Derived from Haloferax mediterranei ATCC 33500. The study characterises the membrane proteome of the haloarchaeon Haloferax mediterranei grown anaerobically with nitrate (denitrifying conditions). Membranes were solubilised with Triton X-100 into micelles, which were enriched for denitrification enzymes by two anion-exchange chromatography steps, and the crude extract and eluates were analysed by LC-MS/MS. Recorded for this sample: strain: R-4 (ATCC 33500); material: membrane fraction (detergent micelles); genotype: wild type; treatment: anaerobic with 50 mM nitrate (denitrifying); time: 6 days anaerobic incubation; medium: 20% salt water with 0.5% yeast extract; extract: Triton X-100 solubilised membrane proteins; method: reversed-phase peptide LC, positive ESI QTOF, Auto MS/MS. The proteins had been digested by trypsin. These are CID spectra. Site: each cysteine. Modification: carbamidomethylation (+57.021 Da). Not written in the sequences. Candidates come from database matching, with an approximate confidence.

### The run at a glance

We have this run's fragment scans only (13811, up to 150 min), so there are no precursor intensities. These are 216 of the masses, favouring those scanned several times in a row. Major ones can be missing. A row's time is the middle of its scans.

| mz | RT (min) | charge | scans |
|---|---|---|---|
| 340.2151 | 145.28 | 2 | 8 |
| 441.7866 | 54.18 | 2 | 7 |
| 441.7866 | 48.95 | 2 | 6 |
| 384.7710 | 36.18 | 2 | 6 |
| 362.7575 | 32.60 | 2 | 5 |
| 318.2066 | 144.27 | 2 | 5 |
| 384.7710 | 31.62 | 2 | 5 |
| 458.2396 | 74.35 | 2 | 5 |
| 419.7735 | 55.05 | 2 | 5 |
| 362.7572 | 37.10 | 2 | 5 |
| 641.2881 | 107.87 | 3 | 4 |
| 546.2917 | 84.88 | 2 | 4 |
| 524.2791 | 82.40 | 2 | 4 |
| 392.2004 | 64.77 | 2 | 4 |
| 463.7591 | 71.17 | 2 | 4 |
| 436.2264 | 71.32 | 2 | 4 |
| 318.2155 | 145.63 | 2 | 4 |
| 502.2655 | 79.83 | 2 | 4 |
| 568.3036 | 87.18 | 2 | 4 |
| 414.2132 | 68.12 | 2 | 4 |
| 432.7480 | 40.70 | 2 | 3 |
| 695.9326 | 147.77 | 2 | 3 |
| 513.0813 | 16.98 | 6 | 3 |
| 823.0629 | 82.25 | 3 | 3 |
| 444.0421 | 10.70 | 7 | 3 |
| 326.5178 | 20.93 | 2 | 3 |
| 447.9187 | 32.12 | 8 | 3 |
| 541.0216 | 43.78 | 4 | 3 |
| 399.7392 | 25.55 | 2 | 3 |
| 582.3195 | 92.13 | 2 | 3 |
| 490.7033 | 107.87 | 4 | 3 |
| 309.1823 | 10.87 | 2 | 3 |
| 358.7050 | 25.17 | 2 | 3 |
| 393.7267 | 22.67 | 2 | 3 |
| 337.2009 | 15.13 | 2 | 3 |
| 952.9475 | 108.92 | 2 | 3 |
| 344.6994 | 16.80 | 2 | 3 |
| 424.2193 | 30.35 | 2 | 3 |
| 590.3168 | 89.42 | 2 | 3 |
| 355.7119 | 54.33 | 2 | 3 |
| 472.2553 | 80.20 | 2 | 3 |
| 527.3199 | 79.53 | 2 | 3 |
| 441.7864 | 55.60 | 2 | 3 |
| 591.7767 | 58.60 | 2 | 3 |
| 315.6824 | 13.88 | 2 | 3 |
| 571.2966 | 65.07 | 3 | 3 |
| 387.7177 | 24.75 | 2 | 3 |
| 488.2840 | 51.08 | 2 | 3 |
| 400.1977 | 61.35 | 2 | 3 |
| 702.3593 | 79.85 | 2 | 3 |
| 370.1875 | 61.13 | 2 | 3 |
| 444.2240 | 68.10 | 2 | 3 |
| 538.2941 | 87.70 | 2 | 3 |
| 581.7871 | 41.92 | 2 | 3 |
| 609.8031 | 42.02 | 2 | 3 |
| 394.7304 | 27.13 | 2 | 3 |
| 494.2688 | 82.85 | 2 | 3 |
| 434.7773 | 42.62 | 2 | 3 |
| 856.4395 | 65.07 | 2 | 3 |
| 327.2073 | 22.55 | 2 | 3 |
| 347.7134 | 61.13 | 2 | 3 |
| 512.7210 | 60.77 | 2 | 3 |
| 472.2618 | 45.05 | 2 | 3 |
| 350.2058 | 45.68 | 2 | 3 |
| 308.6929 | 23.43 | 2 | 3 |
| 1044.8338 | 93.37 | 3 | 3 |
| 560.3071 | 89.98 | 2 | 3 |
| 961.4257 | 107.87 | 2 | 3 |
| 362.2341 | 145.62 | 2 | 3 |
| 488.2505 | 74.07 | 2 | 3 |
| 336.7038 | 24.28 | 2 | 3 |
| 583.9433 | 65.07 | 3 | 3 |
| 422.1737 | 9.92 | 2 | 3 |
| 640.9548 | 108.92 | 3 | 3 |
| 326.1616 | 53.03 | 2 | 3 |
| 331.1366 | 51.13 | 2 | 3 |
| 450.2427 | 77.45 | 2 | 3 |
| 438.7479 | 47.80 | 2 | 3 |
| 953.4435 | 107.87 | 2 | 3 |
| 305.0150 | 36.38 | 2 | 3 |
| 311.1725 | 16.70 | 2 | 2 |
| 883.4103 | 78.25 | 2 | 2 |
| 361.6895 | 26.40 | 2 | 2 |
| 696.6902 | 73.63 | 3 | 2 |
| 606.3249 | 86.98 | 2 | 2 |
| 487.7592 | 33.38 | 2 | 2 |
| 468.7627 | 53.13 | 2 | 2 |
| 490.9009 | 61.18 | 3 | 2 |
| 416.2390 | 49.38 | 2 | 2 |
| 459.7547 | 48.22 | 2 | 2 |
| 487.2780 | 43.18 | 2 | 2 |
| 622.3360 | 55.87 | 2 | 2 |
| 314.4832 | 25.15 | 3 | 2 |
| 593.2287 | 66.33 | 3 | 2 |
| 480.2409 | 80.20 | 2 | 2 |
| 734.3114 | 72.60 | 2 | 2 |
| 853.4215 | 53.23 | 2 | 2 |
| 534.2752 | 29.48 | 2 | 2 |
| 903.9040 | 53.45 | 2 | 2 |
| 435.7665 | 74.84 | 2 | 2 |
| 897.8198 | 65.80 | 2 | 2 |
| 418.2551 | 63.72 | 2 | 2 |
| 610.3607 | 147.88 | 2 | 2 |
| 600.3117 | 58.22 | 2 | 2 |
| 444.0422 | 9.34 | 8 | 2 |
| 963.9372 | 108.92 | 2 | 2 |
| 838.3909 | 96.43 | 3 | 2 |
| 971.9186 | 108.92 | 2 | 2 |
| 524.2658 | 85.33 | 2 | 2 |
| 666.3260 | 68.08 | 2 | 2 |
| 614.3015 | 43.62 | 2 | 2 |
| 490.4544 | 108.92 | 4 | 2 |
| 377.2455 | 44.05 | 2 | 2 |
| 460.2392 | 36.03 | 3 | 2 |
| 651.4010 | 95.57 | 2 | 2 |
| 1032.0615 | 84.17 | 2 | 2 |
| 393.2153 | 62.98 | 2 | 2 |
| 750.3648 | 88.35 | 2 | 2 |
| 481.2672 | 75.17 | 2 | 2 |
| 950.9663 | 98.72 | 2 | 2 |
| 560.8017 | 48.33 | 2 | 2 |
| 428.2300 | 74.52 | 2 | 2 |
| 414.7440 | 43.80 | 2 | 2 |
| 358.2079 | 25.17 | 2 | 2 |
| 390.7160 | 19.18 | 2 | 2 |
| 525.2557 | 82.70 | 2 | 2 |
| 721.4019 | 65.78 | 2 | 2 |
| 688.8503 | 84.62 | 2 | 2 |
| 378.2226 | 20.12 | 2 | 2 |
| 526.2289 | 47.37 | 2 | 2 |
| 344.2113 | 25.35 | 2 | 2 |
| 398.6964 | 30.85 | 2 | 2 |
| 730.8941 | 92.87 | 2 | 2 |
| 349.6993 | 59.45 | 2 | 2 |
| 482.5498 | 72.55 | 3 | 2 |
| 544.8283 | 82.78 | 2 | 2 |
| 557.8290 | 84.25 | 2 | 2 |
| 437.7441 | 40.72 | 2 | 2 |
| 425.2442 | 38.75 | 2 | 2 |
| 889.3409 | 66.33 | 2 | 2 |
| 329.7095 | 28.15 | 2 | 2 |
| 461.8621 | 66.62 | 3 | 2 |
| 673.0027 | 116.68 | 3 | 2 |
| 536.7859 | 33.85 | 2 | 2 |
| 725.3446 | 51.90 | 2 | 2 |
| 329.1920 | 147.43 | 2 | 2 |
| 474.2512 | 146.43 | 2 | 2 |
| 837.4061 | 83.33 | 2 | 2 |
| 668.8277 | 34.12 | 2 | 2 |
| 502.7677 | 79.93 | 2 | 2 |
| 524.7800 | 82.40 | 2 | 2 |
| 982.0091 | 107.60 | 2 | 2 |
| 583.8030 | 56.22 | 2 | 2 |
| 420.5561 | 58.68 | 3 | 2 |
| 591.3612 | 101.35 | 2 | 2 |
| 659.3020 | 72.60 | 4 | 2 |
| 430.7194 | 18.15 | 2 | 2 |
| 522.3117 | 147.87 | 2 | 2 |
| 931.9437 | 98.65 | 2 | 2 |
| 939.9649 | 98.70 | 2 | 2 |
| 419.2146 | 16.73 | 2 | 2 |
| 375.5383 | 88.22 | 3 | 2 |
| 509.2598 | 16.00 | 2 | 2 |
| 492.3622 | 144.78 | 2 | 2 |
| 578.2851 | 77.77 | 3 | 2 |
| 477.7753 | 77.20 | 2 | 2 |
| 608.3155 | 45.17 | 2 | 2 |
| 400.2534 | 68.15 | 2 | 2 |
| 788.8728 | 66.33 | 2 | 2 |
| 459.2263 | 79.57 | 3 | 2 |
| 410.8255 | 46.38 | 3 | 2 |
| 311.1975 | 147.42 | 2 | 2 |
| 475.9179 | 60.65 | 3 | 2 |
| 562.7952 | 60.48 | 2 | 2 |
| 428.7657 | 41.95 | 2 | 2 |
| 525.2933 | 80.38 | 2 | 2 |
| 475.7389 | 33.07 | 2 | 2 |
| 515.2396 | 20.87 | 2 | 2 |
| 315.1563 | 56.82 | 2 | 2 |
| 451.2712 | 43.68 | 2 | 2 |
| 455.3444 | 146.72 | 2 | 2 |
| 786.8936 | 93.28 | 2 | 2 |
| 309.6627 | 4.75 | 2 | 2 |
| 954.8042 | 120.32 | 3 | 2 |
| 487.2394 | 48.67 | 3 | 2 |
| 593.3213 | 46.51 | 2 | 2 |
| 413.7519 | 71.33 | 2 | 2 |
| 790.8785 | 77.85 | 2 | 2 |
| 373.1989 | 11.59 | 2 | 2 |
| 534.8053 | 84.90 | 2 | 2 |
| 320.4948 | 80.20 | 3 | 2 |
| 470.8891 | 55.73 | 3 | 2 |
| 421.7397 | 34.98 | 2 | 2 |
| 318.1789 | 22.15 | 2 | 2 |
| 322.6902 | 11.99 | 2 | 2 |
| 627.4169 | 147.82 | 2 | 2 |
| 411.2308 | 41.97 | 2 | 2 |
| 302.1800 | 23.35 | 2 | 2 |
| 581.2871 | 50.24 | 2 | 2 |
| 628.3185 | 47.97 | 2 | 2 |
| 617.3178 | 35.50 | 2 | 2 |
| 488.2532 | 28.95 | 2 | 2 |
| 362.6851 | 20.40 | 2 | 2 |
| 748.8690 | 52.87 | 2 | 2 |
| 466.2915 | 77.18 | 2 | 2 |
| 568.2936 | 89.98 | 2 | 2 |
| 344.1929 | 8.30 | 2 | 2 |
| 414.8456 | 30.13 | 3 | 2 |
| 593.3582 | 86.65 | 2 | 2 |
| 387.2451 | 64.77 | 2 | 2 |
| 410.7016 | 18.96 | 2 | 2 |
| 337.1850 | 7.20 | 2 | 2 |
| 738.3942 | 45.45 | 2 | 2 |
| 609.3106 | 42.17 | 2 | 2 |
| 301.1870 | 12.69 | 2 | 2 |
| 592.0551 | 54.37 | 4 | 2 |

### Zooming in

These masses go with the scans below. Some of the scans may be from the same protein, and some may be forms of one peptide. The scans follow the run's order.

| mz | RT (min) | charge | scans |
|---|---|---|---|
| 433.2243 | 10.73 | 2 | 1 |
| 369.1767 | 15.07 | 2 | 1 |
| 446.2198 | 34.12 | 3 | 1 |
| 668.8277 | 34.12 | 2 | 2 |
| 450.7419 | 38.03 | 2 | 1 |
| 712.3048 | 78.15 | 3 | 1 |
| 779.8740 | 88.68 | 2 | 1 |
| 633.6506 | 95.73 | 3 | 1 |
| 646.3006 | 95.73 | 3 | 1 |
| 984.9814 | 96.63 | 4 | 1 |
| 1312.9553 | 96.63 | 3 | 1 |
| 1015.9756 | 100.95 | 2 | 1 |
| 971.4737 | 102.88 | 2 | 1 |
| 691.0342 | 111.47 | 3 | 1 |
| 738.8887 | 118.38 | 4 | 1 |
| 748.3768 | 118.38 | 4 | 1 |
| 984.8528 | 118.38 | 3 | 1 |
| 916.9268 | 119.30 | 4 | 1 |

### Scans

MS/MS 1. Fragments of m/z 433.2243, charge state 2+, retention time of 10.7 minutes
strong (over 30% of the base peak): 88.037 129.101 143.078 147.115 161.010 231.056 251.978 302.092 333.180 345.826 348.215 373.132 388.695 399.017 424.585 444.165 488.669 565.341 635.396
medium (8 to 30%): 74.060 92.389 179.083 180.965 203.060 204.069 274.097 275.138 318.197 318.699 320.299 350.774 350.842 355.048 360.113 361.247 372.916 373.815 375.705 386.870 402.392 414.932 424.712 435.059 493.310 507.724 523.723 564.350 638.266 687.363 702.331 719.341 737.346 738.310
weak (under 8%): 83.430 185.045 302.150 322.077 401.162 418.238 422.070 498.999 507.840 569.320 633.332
Peak labels:
129.101  y1-H2O
147.115  y1
302.092  b3
318.197  y6²⁺
373.132  b4
375.705  y7²⁺
424.712  parent-NH3²⁺
444.165  b5
493.310  y4
564.350  y5
635.396  y6
719.341  b7
Assignment: DDAAAFKK - confident

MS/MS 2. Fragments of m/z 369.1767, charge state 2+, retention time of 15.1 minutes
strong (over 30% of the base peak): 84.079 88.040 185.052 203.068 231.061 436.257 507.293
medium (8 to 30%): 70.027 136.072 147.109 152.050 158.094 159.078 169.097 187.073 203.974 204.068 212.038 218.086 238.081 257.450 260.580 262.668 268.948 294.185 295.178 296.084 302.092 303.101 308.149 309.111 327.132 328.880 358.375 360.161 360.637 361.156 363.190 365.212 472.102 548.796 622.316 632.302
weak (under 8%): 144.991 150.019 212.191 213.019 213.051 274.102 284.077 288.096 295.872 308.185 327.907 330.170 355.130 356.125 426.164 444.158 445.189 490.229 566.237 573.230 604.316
Compared with scan 1, this peptide measures about 128.10 Da lighter. Shifted by that mass: scan 1's y4 to 365.212 (y3 here), y5 to 436.257 (y4 here), y6 to 507.293 (y5 here).
Peak labels:
88.040  a1
159.078  int DA-CO
187.073  int DA
203.068  a2
213.051  b2-H2O
231.061  b2
274.102  a3
294.185  y2
355.130  b4-H2O
365.212  y3
426.164  b5-H2O
436.257  y4
507.293  y5
573.230  b6-H2O
604.316  y6-H2O
622.316  y6
Assignment: DDAAAFK - confident

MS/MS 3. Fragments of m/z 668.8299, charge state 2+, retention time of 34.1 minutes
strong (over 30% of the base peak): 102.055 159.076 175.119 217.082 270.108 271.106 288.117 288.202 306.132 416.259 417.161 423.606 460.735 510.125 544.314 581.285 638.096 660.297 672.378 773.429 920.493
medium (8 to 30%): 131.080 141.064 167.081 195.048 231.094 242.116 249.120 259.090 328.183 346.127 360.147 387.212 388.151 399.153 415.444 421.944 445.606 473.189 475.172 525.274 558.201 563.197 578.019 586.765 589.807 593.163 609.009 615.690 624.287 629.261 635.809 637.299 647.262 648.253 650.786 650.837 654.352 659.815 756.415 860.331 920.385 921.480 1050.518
Peak labels:
102.055  immonium E
131.080  a2
141.064  b2-H2O
159.076  b2
175.119  y1
217.082  int SE
259.090  int EE
270.108  b3-H2O
288.117  b3
288.202  y2
328.183  y5-NH3²⁺
387.212  y6²⁺
399.153  b4-H2O
416.259  y3
417.161  b4
525.274  y8²⁺
544.314  y4
581.285  y9-NH3²⁺
647.262  b6-H2O
659.815  parent-H2O²⁺
672.378  y5
756.415  y6-NH3
773.429  y6
920.493  y7
Assignment: ASEEFTQQQLR - confident

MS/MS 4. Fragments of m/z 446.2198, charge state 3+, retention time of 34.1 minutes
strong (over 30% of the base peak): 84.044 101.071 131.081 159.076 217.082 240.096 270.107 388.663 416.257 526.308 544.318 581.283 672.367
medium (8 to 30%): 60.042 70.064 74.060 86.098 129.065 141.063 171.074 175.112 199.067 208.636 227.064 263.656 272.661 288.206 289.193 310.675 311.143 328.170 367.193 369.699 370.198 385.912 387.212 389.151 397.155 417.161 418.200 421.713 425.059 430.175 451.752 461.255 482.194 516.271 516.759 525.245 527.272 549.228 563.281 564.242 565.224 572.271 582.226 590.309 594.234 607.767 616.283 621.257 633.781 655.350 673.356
The same neutral mass as scan 3, in a different charge state and at about the same time. The peaks in common include scan 3's b2, b4, y2, y3, y4, y5 and y6²⁺.
Peak labels:
74.060  immonium T
84.044  immonium E-H2O
86.098  immonium L/I
101.071  immonium Q
131.081  a2
159.076  b2
208.636  y3²⁺
270.107  b3-H2O
272.661  y4²⁺
288.206  y2
387.212  y6²⁺
416.257  y3
417.161  b4
451.752  y7-H2O²⁺
516.271  y8-H2O²⁺
516.759  y8-NH3²⁺
526.308  y4-H2O
544.318  y4
581.283  y9-NH3²⁺
655.350  y5-NH3
672.367  y5
Assignment: ASEEFTQQQLR - confident

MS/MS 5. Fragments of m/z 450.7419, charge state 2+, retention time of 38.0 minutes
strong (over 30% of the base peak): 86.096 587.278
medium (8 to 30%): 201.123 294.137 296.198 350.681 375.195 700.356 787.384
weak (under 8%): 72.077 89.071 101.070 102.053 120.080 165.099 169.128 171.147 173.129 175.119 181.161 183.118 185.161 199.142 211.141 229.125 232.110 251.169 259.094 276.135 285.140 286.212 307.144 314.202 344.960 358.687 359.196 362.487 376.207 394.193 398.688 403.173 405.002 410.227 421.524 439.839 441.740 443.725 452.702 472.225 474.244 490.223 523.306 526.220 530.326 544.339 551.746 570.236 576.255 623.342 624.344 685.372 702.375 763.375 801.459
Peak labels:
86.096  immonium L/I
102.053  immonium E
173.129  a2
175.119  y1
201.123  b2
211.141  int IP
285.140  y5-H2O²⁺
286.212  a3
294.137  y5²⁺
296.198  b3-H2O
314.202  b3
350.681  y6²⁺
375.195  y3
394.193  y7²⁺
441.740  parent-H2O²⁺
490.223  y4
570.236  y5-NH3
587.278  y5
700.356  y6
787.384  y7
Assignment: ISIPDAER - confident

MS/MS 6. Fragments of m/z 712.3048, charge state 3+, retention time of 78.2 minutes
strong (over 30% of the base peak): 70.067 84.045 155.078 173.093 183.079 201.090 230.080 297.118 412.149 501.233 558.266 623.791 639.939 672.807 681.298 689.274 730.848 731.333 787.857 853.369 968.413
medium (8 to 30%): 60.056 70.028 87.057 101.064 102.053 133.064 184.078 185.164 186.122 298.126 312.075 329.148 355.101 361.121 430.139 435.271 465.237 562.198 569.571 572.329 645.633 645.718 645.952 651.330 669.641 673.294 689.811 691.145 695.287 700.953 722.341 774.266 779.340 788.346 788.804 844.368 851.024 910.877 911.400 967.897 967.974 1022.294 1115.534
Peak labels:
84.045  immonium E-H2O
102.053  a1
173.093  a2
183.079  b2-H2O
201.090  b2
297.118  b3-H2O
412.149  b4-H2O
435.271  y3
465.237  y7²⁺
558.266  y9²⁺
572.329  y4
623.791  y10²⁺
681.298  y11²⁺
722.341  y12-NH3²⁺
730.848  y12²⁺
779.340  y13-NH3²⁺
787.857  y13²⁺
844.368  y14-H2O²⁺
853.369  y14²⁺
1115.534  y9
Assignment: EANDMNVDMDAGNWHFLR - confident

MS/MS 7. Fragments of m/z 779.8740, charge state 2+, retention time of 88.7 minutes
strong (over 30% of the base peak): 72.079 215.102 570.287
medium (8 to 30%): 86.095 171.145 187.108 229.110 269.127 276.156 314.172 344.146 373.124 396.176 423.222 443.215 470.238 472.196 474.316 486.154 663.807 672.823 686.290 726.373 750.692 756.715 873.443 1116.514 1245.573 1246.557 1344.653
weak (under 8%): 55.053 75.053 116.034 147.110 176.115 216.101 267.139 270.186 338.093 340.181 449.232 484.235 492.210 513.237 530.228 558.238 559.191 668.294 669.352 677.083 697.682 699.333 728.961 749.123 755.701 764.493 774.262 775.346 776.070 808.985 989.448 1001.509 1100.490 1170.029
Peak labels:
72.079  immonium V
187.108  a2
215.102  b2
276.156  y2
314.172  b3
344.146  int VED
423.222  y3
443.215  b4
558.238  b5
570.287  y4
668.294  b6-H2O
669.352  y5
672.823  y11²⁺
686.290  b6
726.373  y6
873.443  y7
989.448  b9
1001.509  y8
1116.514  y9
1245.573  y10
1344.653  y11
Assignment: DVVEDQFGVFFEK - confident

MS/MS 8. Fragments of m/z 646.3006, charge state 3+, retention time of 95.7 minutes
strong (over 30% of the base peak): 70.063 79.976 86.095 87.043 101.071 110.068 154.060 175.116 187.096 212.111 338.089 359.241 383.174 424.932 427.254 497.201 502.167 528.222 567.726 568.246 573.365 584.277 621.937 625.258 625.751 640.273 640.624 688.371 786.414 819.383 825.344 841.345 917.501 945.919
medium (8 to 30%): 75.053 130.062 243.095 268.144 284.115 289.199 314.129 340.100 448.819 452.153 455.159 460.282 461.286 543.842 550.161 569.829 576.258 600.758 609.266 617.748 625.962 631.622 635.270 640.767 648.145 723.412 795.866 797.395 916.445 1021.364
Peak labels:
70.063  immonium P
86.095  immonium L/I
101.071  immonium Q
154.060  b2-H2O
175.116  y1
359.241  y3
460.282  y4
550.161  b5
573.365  y5
640.624  parent-NH3³⁺
786.414  y7-NH3
819.383  y14²⁺
1021.364  b9
Assignment: GNQPDEQTLLDDLTALR + a calcium ion in place of two protons (+37.947 Da) (site open) - possible

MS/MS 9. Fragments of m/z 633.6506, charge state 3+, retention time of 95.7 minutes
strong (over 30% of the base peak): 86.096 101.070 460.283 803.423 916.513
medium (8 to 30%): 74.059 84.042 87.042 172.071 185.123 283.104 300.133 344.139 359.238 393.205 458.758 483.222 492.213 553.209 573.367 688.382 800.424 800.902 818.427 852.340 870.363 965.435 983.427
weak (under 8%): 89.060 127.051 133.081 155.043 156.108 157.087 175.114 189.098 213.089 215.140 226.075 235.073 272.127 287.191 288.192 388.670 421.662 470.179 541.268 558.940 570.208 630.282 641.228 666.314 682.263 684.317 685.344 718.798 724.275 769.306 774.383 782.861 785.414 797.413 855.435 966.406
Peak labels:
74.059  immonium T
86.096  immonium L/I
101.070  immonium Q
155.043  b2-NH3
172.071  b2
215.140  int TL
283.104  b3-NH3
287.191  y5²⁺
300.133  b3
359.238  y3
393.205  y7-H2O²⁺
458.758  y8²⁺
460.283  y4
573.367  y5
684.317  int PDEQTL
769.306  b7
785.414  y7-H2O
800.424  y14²⁺
803.423  y7
852.340  b8-H2O
855.435  y15-H2O²⁺
870.363  b8
916.513  y8
965.435  b9-H2O
966.406  b9-NH3
983.427  b9
Assignment: GNQPDEQTLLDDLTALR - confident

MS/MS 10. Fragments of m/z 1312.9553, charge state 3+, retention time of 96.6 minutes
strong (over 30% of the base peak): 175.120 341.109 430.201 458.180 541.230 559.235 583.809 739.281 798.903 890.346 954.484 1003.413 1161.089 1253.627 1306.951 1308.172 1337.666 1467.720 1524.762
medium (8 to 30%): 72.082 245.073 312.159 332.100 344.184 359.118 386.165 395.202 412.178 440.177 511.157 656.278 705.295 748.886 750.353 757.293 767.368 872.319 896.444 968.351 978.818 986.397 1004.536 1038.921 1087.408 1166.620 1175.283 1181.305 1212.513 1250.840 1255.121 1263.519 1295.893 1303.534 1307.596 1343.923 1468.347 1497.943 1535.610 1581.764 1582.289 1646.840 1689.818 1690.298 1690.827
Peak labels:
72.082  immonium V
175.120  y1
245.073  int ED
341.109  b3-H2O
359.118  b3
440.177  b4-H2O
458.180  b4
541.230  b5-H2O
559.235  b5
583.809  y10²⁺
757.293  b7-H2O
798.903  y14²⁺
872.319  b8-H2O
890.346  b8
954.484  y17²⁺
986.397  b9-NH3
1003.413  b9
1166.620  y10
1253.627  y22²⁺
1263.519  b11
1306.951  parent-H2O³⁺
1337.666  y24²⁺
1467.720  y26²⁺
1581.764  y28²⁺
1689.818  y30²⁺
Assignment: ENDVTSEDLPYPAWGQQVPDVTLTDPIHETEVSVR - probable

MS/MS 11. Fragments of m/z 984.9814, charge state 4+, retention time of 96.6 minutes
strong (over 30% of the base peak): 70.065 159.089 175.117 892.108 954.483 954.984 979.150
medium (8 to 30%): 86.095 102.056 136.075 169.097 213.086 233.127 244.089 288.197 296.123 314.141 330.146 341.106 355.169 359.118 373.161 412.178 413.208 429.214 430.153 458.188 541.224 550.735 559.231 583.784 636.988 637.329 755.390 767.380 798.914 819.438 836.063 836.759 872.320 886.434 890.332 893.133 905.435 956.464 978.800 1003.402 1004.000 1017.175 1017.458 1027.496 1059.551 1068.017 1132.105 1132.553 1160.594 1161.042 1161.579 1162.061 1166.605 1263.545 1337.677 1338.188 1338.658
Same neutral mass as scan 10, in a different charge state and at about the same time. The peaks in common include scan 10's b8, b9, b11, y1, y10, y14²⁺, y17²⁺ and y24²⁺.
Peak labels:
70.065  immonium P
86.095  immonium L/I
102.056  a1
136.075  immonium Y
159.089  immonium W
169.097  int PA
175.117  y1
213.086  int PD
244.089  b2
341.106  b3-H2O
359.118  b3
458.188  b4
541.224  b5-H2O
559.231  b5
798.914  y14²⁺
872.320  b8-H2O
890.332  b8
892.108  y24³⁺
954.483  y17²⁺
954.984  y17²⁺ 13C
956.464  y8
978.800  y26³⁺
1003.402  b9
1004.000  y18²⁺
1059.551  y19-NH3²⁺
1160.594  y21²⁺
1166.605  y10
1263.545  b11
1337.677  y24²⁺
1338.188  y24²⁺ 13C
Assignment: ENDVTSEDLPYPAWGQQVPDVTLTDPIHETEVSVR - probable

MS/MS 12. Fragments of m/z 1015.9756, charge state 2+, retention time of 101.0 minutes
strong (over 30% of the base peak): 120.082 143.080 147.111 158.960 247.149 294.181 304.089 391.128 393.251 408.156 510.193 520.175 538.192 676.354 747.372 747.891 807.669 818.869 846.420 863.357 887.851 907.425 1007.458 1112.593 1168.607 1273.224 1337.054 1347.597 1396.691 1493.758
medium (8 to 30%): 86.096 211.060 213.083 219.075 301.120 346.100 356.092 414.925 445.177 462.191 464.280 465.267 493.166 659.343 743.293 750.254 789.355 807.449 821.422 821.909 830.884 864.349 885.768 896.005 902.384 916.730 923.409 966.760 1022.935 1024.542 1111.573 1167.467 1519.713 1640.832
Peak labels:
86.096  immonium L/I
120.082  immonium F
147.111  y1
219.075  b2
294.181  y2
391.128  b4
393.251  y3
464.280  y4
520.175  b5-H2O
538.192  b5
676.354  y6-NH3
747.372  y14²⁺
863.357  b8
902.384  b9-H2O
1007.458  parent-NH3²⁺
1024.542  y9
1111.573  y10
1168.607  y11
1396.691  y13
1493.758  y14
1640.832  y15
Assignment: SMGDFPDLGSMSLQTAVFK - confident

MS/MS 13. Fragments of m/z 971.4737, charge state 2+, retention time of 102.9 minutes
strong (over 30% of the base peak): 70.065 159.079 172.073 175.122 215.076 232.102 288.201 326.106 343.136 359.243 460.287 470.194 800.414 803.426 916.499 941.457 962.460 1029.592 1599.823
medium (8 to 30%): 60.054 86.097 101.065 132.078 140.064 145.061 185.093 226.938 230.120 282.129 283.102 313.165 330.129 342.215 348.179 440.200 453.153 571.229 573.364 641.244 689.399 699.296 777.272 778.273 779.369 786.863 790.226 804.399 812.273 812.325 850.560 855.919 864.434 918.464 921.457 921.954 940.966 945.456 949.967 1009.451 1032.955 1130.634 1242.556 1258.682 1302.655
Relative to scan 9, the neutral mass is about 43.00 Da heavier. The peaks in common include scan 9's y3, y4, y5, y7, y8 and y14²⁺. Shifted by that mass: that scan's b2 to 215.076, b3 to 343.136, b7 to 812.325.
Peak labels:
70.065  immonium P
86.097  immonium L/I
175.122  y1
215.076  b2
288.201  y2
326.106  b3-NH3
342.215  y3-NH3
343.136  b3
359.243  y3
460.287  y4
573.364  y5
800.414  y14²⁺
803.426  y7
812.325  b7
855.919  y15-NH3²⁺
864.434  y15²⁺
916.499  y8
921.457  y16²⁺
921.954  y16²⁺ 13C
962.460  parent-H2O²⁺
1029.592  y9
1130.634  y10
1258.682  y11
1599.823  y14
Assignment: [Carbamyl]-GNQPDEQTLLDDLTALR - probable

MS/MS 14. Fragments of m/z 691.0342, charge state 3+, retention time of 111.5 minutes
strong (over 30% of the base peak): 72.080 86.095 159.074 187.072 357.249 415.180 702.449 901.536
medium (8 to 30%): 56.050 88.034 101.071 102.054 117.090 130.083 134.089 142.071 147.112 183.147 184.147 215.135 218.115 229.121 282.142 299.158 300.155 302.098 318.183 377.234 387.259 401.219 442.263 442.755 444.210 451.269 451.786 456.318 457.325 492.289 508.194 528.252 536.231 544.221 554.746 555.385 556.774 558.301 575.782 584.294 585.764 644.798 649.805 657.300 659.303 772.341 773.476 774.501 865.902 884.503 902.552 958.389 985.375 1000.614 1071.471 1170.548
Peak labels:
72.080  immonium V
86.095  immonium L/I
101.071  immonium Q
102.054  immonium E
147.112  y1
159.074  a2
187.072  b2
282.142  b3-H2O
300.155  b3
302.098  int EGD
357.249  y3
415.180  b4
456.318  y4
555.385  y5
657.300  b6
702.449  y6
901.536  y8
958.389  b9
1000.614  y9
1071.471  b10
1170.548  b11
Assignment: DALDIEEGDLVQAFVVPIK - confident

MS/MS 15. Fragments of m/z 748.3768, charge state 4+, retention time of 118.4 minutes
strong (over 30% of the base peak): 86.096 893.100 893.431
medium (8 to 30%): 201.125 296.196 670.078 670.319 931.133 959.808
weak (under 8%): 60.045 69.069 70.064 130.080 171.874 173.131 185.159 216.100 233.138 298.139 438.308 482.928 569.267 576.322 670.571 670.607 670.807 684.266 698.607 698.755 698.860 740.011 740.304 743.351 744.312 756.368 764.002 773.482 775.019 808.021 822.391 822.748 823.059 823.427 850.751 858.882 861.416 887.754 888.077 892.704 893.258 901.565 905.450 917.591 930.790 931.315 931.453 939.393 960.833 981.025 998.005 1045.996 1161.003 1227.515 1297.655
Peak labels: none made
Assignment: no confident match

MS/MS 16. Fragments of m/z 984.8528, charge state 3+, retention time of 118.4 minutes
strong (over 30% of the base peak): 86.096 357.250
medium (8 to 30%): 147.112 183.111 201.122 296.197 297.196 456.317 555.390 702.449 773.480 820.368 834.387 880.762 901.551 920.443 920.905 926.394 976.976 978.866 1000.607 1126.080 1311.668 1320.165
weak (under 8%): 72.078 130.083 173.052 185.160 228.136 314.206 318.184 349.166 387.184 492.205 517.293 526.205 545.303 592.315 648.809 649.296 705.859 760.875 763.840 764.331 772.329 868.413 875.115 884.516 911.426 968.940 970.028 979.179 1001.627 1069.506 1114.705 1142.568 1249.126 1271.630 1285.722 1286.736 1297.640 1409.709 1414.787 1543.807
Against scan 14, this peptide measures about 881.46 Da heavier. Shared peaks include that scan's y1, y3, y4, y5, y6, y8 and y9.
Peak labels:
72.078  immonium V
86.096  immonium L/I
130.083  y1-NH3
147.112  y1
183.111  b2-H2O
201.122  b2
296.197  b3-H2O
314.206  b3
357.250  y3
456.317  y4
555.390  y5
648.809  b12²⁺
702.449  y6
760.875  b14-H2O²⁺
773.480  y7
884.516  y8-NH3
901.551  y8
911.426  b17-H2O²⁺
920.443  b17²⁺
970.028  y18-NH3²⁺
976.976  b18²⁺
978.866  parent-H2O³⁺
979.179  parent-NH3³⁺
1000.607  y9
1126.080  b21²⁺
1249.126  b23²⁺
1271.630  y23²⁺
1285.722  y12
1286.736  y12 13C
1311.668  y24-NH3²⁺
1320.165  y24²⁺
1409.709  b13
1414.787  y13
1543.807  y14
Assignment: ISIPDAERDALDIEEGDLVQAFVVPIK - confident

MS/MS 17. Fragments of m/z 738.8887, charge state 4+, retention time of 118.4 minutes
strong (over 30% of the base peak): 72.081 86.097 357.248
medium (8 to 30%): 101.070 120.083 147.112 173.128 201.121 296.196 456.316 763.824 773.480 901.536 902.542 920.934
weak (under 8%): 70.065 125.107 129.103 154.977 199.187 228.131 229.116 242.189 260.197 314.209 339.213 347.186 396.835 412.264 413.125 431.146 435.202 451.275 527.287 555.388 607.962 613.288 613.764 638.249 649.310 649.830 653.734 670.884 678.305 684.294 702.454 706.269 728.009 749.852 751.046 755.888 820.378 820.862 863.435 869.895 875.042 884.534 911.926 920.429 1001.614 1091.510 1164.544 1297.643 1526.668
The same neutral mass as scan 16, at another charge and at about the same time. Shared peaks include that scan's b17²⁺, y1, y3, y4, y5, y6, y7 and y8.
Peak labels:
70.065  immonium P
72.081  immonium V
86.097  immonium L/I
101.070  immonium Q
120.083  immonium F
147.112  y1
173.128  a2
201.121  b2
228.131  int VQ
229.116  int LD
260.197  y2
296.196  b3-H2O
314.209  b3
357.248  y3
451.275  y8²⁺
456.316  y4
555.388  y5
684.294  int PDAERD
702.454  y6
773.480  y7
884.534  y8-NH3
901.536  y8
911.926  b17-NH3²⁺
920.429  b17²⁺
920.934  b17²⁺ 13C
Assignment: ISIPDAERDALDIEEGDLVQAFVVPIK - probable

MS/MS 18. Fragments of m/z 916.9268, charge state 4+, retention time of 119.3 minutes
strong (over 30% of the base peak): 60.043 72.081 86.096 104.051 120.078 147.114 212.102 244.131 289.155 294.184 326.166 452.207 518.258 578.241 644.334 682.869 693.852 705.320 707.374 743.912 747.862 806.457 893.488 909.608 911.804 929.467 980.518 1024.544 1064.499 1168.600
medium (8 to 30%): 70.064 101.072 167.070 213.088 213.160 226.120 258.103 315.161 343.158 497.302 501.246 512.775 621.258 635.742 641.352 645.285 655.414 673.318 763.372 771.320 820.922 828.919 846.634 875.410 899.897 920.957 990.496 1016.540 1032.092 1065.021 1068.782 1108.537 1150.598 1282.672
Relative to scan 12, the neutral mass is about 1633.74 Da heavier. Shared peaks include scan 12's y1, y2, y9 and y11.
Peak labels:
60.043  immonium S
70.064  immonium P
72.081  immonium V
86.096  immonium L/I
104.051  immonium M
120.078  immonium F
147.114  y1
294.184  y2
512.775  y9²⁺
518.258  b4
641.352  y12²⁺
820.922  y15²⁺
1024.544  y9
1064.499  y20²⁺
1150.598  y11-H2O
1168.600  y11
Assignment: LFEQLMTAGTGVSDSPSMGDFPDLGSMSLQTAVFK - possible

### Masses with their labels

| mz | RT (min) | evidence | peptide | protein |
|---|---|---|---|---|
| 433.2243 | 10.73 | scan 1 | DDAAAFKK | Photosynthetic protein synthase I (I3R401) |
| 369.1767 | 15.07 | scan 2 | DDAAAFK | Photosynthetic protein synthase I (I3R401) |
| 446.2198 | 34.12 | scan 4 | ASEEFTQQQLR | gap12 |
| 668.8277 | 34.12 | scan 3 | ASEEFTQQQLR | gap12 |
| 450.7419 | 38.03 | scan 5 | ISIPDAER | gap12 |
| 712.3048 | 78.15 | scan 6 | EANDMNVDMDAGNWHFLR | Photosynthetic protein synthase I (I3R401) |
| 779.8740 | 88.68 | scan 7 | DVVEDQFGVFFEK | Photosynthetic protein synthase I (I3R401) |
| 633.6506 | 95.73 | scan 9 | GNQPDEQTLLDDLTALR | Photosynthetic protein synthase I (I3R401) |
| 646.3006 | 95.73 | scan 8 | GNQPDEQTLLDDLTALR and a calcium ion in place of two protons (+37.947 Da), position not fixed by the fragments (only a guess) | Photosynthetic protein synthase I (I3R401), if the peptide is right |
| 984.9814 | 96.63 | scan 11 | ENDVTSEDLPYPAWGQQVPDVTLTDPIHETEVSVR | Photosynthetic protein synthase I (I3R401) |
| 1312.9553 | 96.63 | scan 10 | ENDVTSEDLPYPAWGQQVPDVTLTDPIHETEVSVR | Photosynthetic protein synthase I (I3R401) |
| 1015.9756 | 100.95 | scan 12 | SMGDFPDLGSMSLQTAVFK | gap12 |
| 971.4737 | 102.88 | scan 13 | [Carbamyl]-GNQPDEQTLLDDLTALR | Photosynthetic protein synthase I (I3R401) |
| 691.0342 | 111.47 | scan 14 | DALDIEEGDLVQAFVVPIK | gap12 |
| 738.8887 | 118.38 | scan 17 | ISIPDAERDALDIEEGDLVQAFVVPIK | gap12 |
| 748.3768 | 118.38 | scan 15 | no label | - |
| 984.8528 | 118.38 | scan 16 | ISIPDAERDALDIEEGDLVQAFVVPIK | gap12 |
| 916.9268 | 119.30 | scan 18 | LFEQLMTAGTGVSDSPSMGDFPDLGSMSLQTAVFK (uncertain) | gap12, if the peptide is right |

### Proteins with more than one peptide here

- Scans 1, 2, 6, 7, 9, 10, 11 and 13: 6 peptides of Photosynthetic protein synthase I (HFX_1248, I3R401). These scans cover residues 39-73, 127-152, 161-173 and 205-221 of its 223 residues. Scan 8 may belong here too.
- Scans 3, 4, 5, 12, 14, 16 and 17: 5 peptides of Poly(3-hydroxyalkanoate) granule-associated 12 kDa protein (gap12, I3R9Z1). These scans cover residues 22-32, 49-67 and 76-102 of its 110 residues. Scan 18 may belong here too.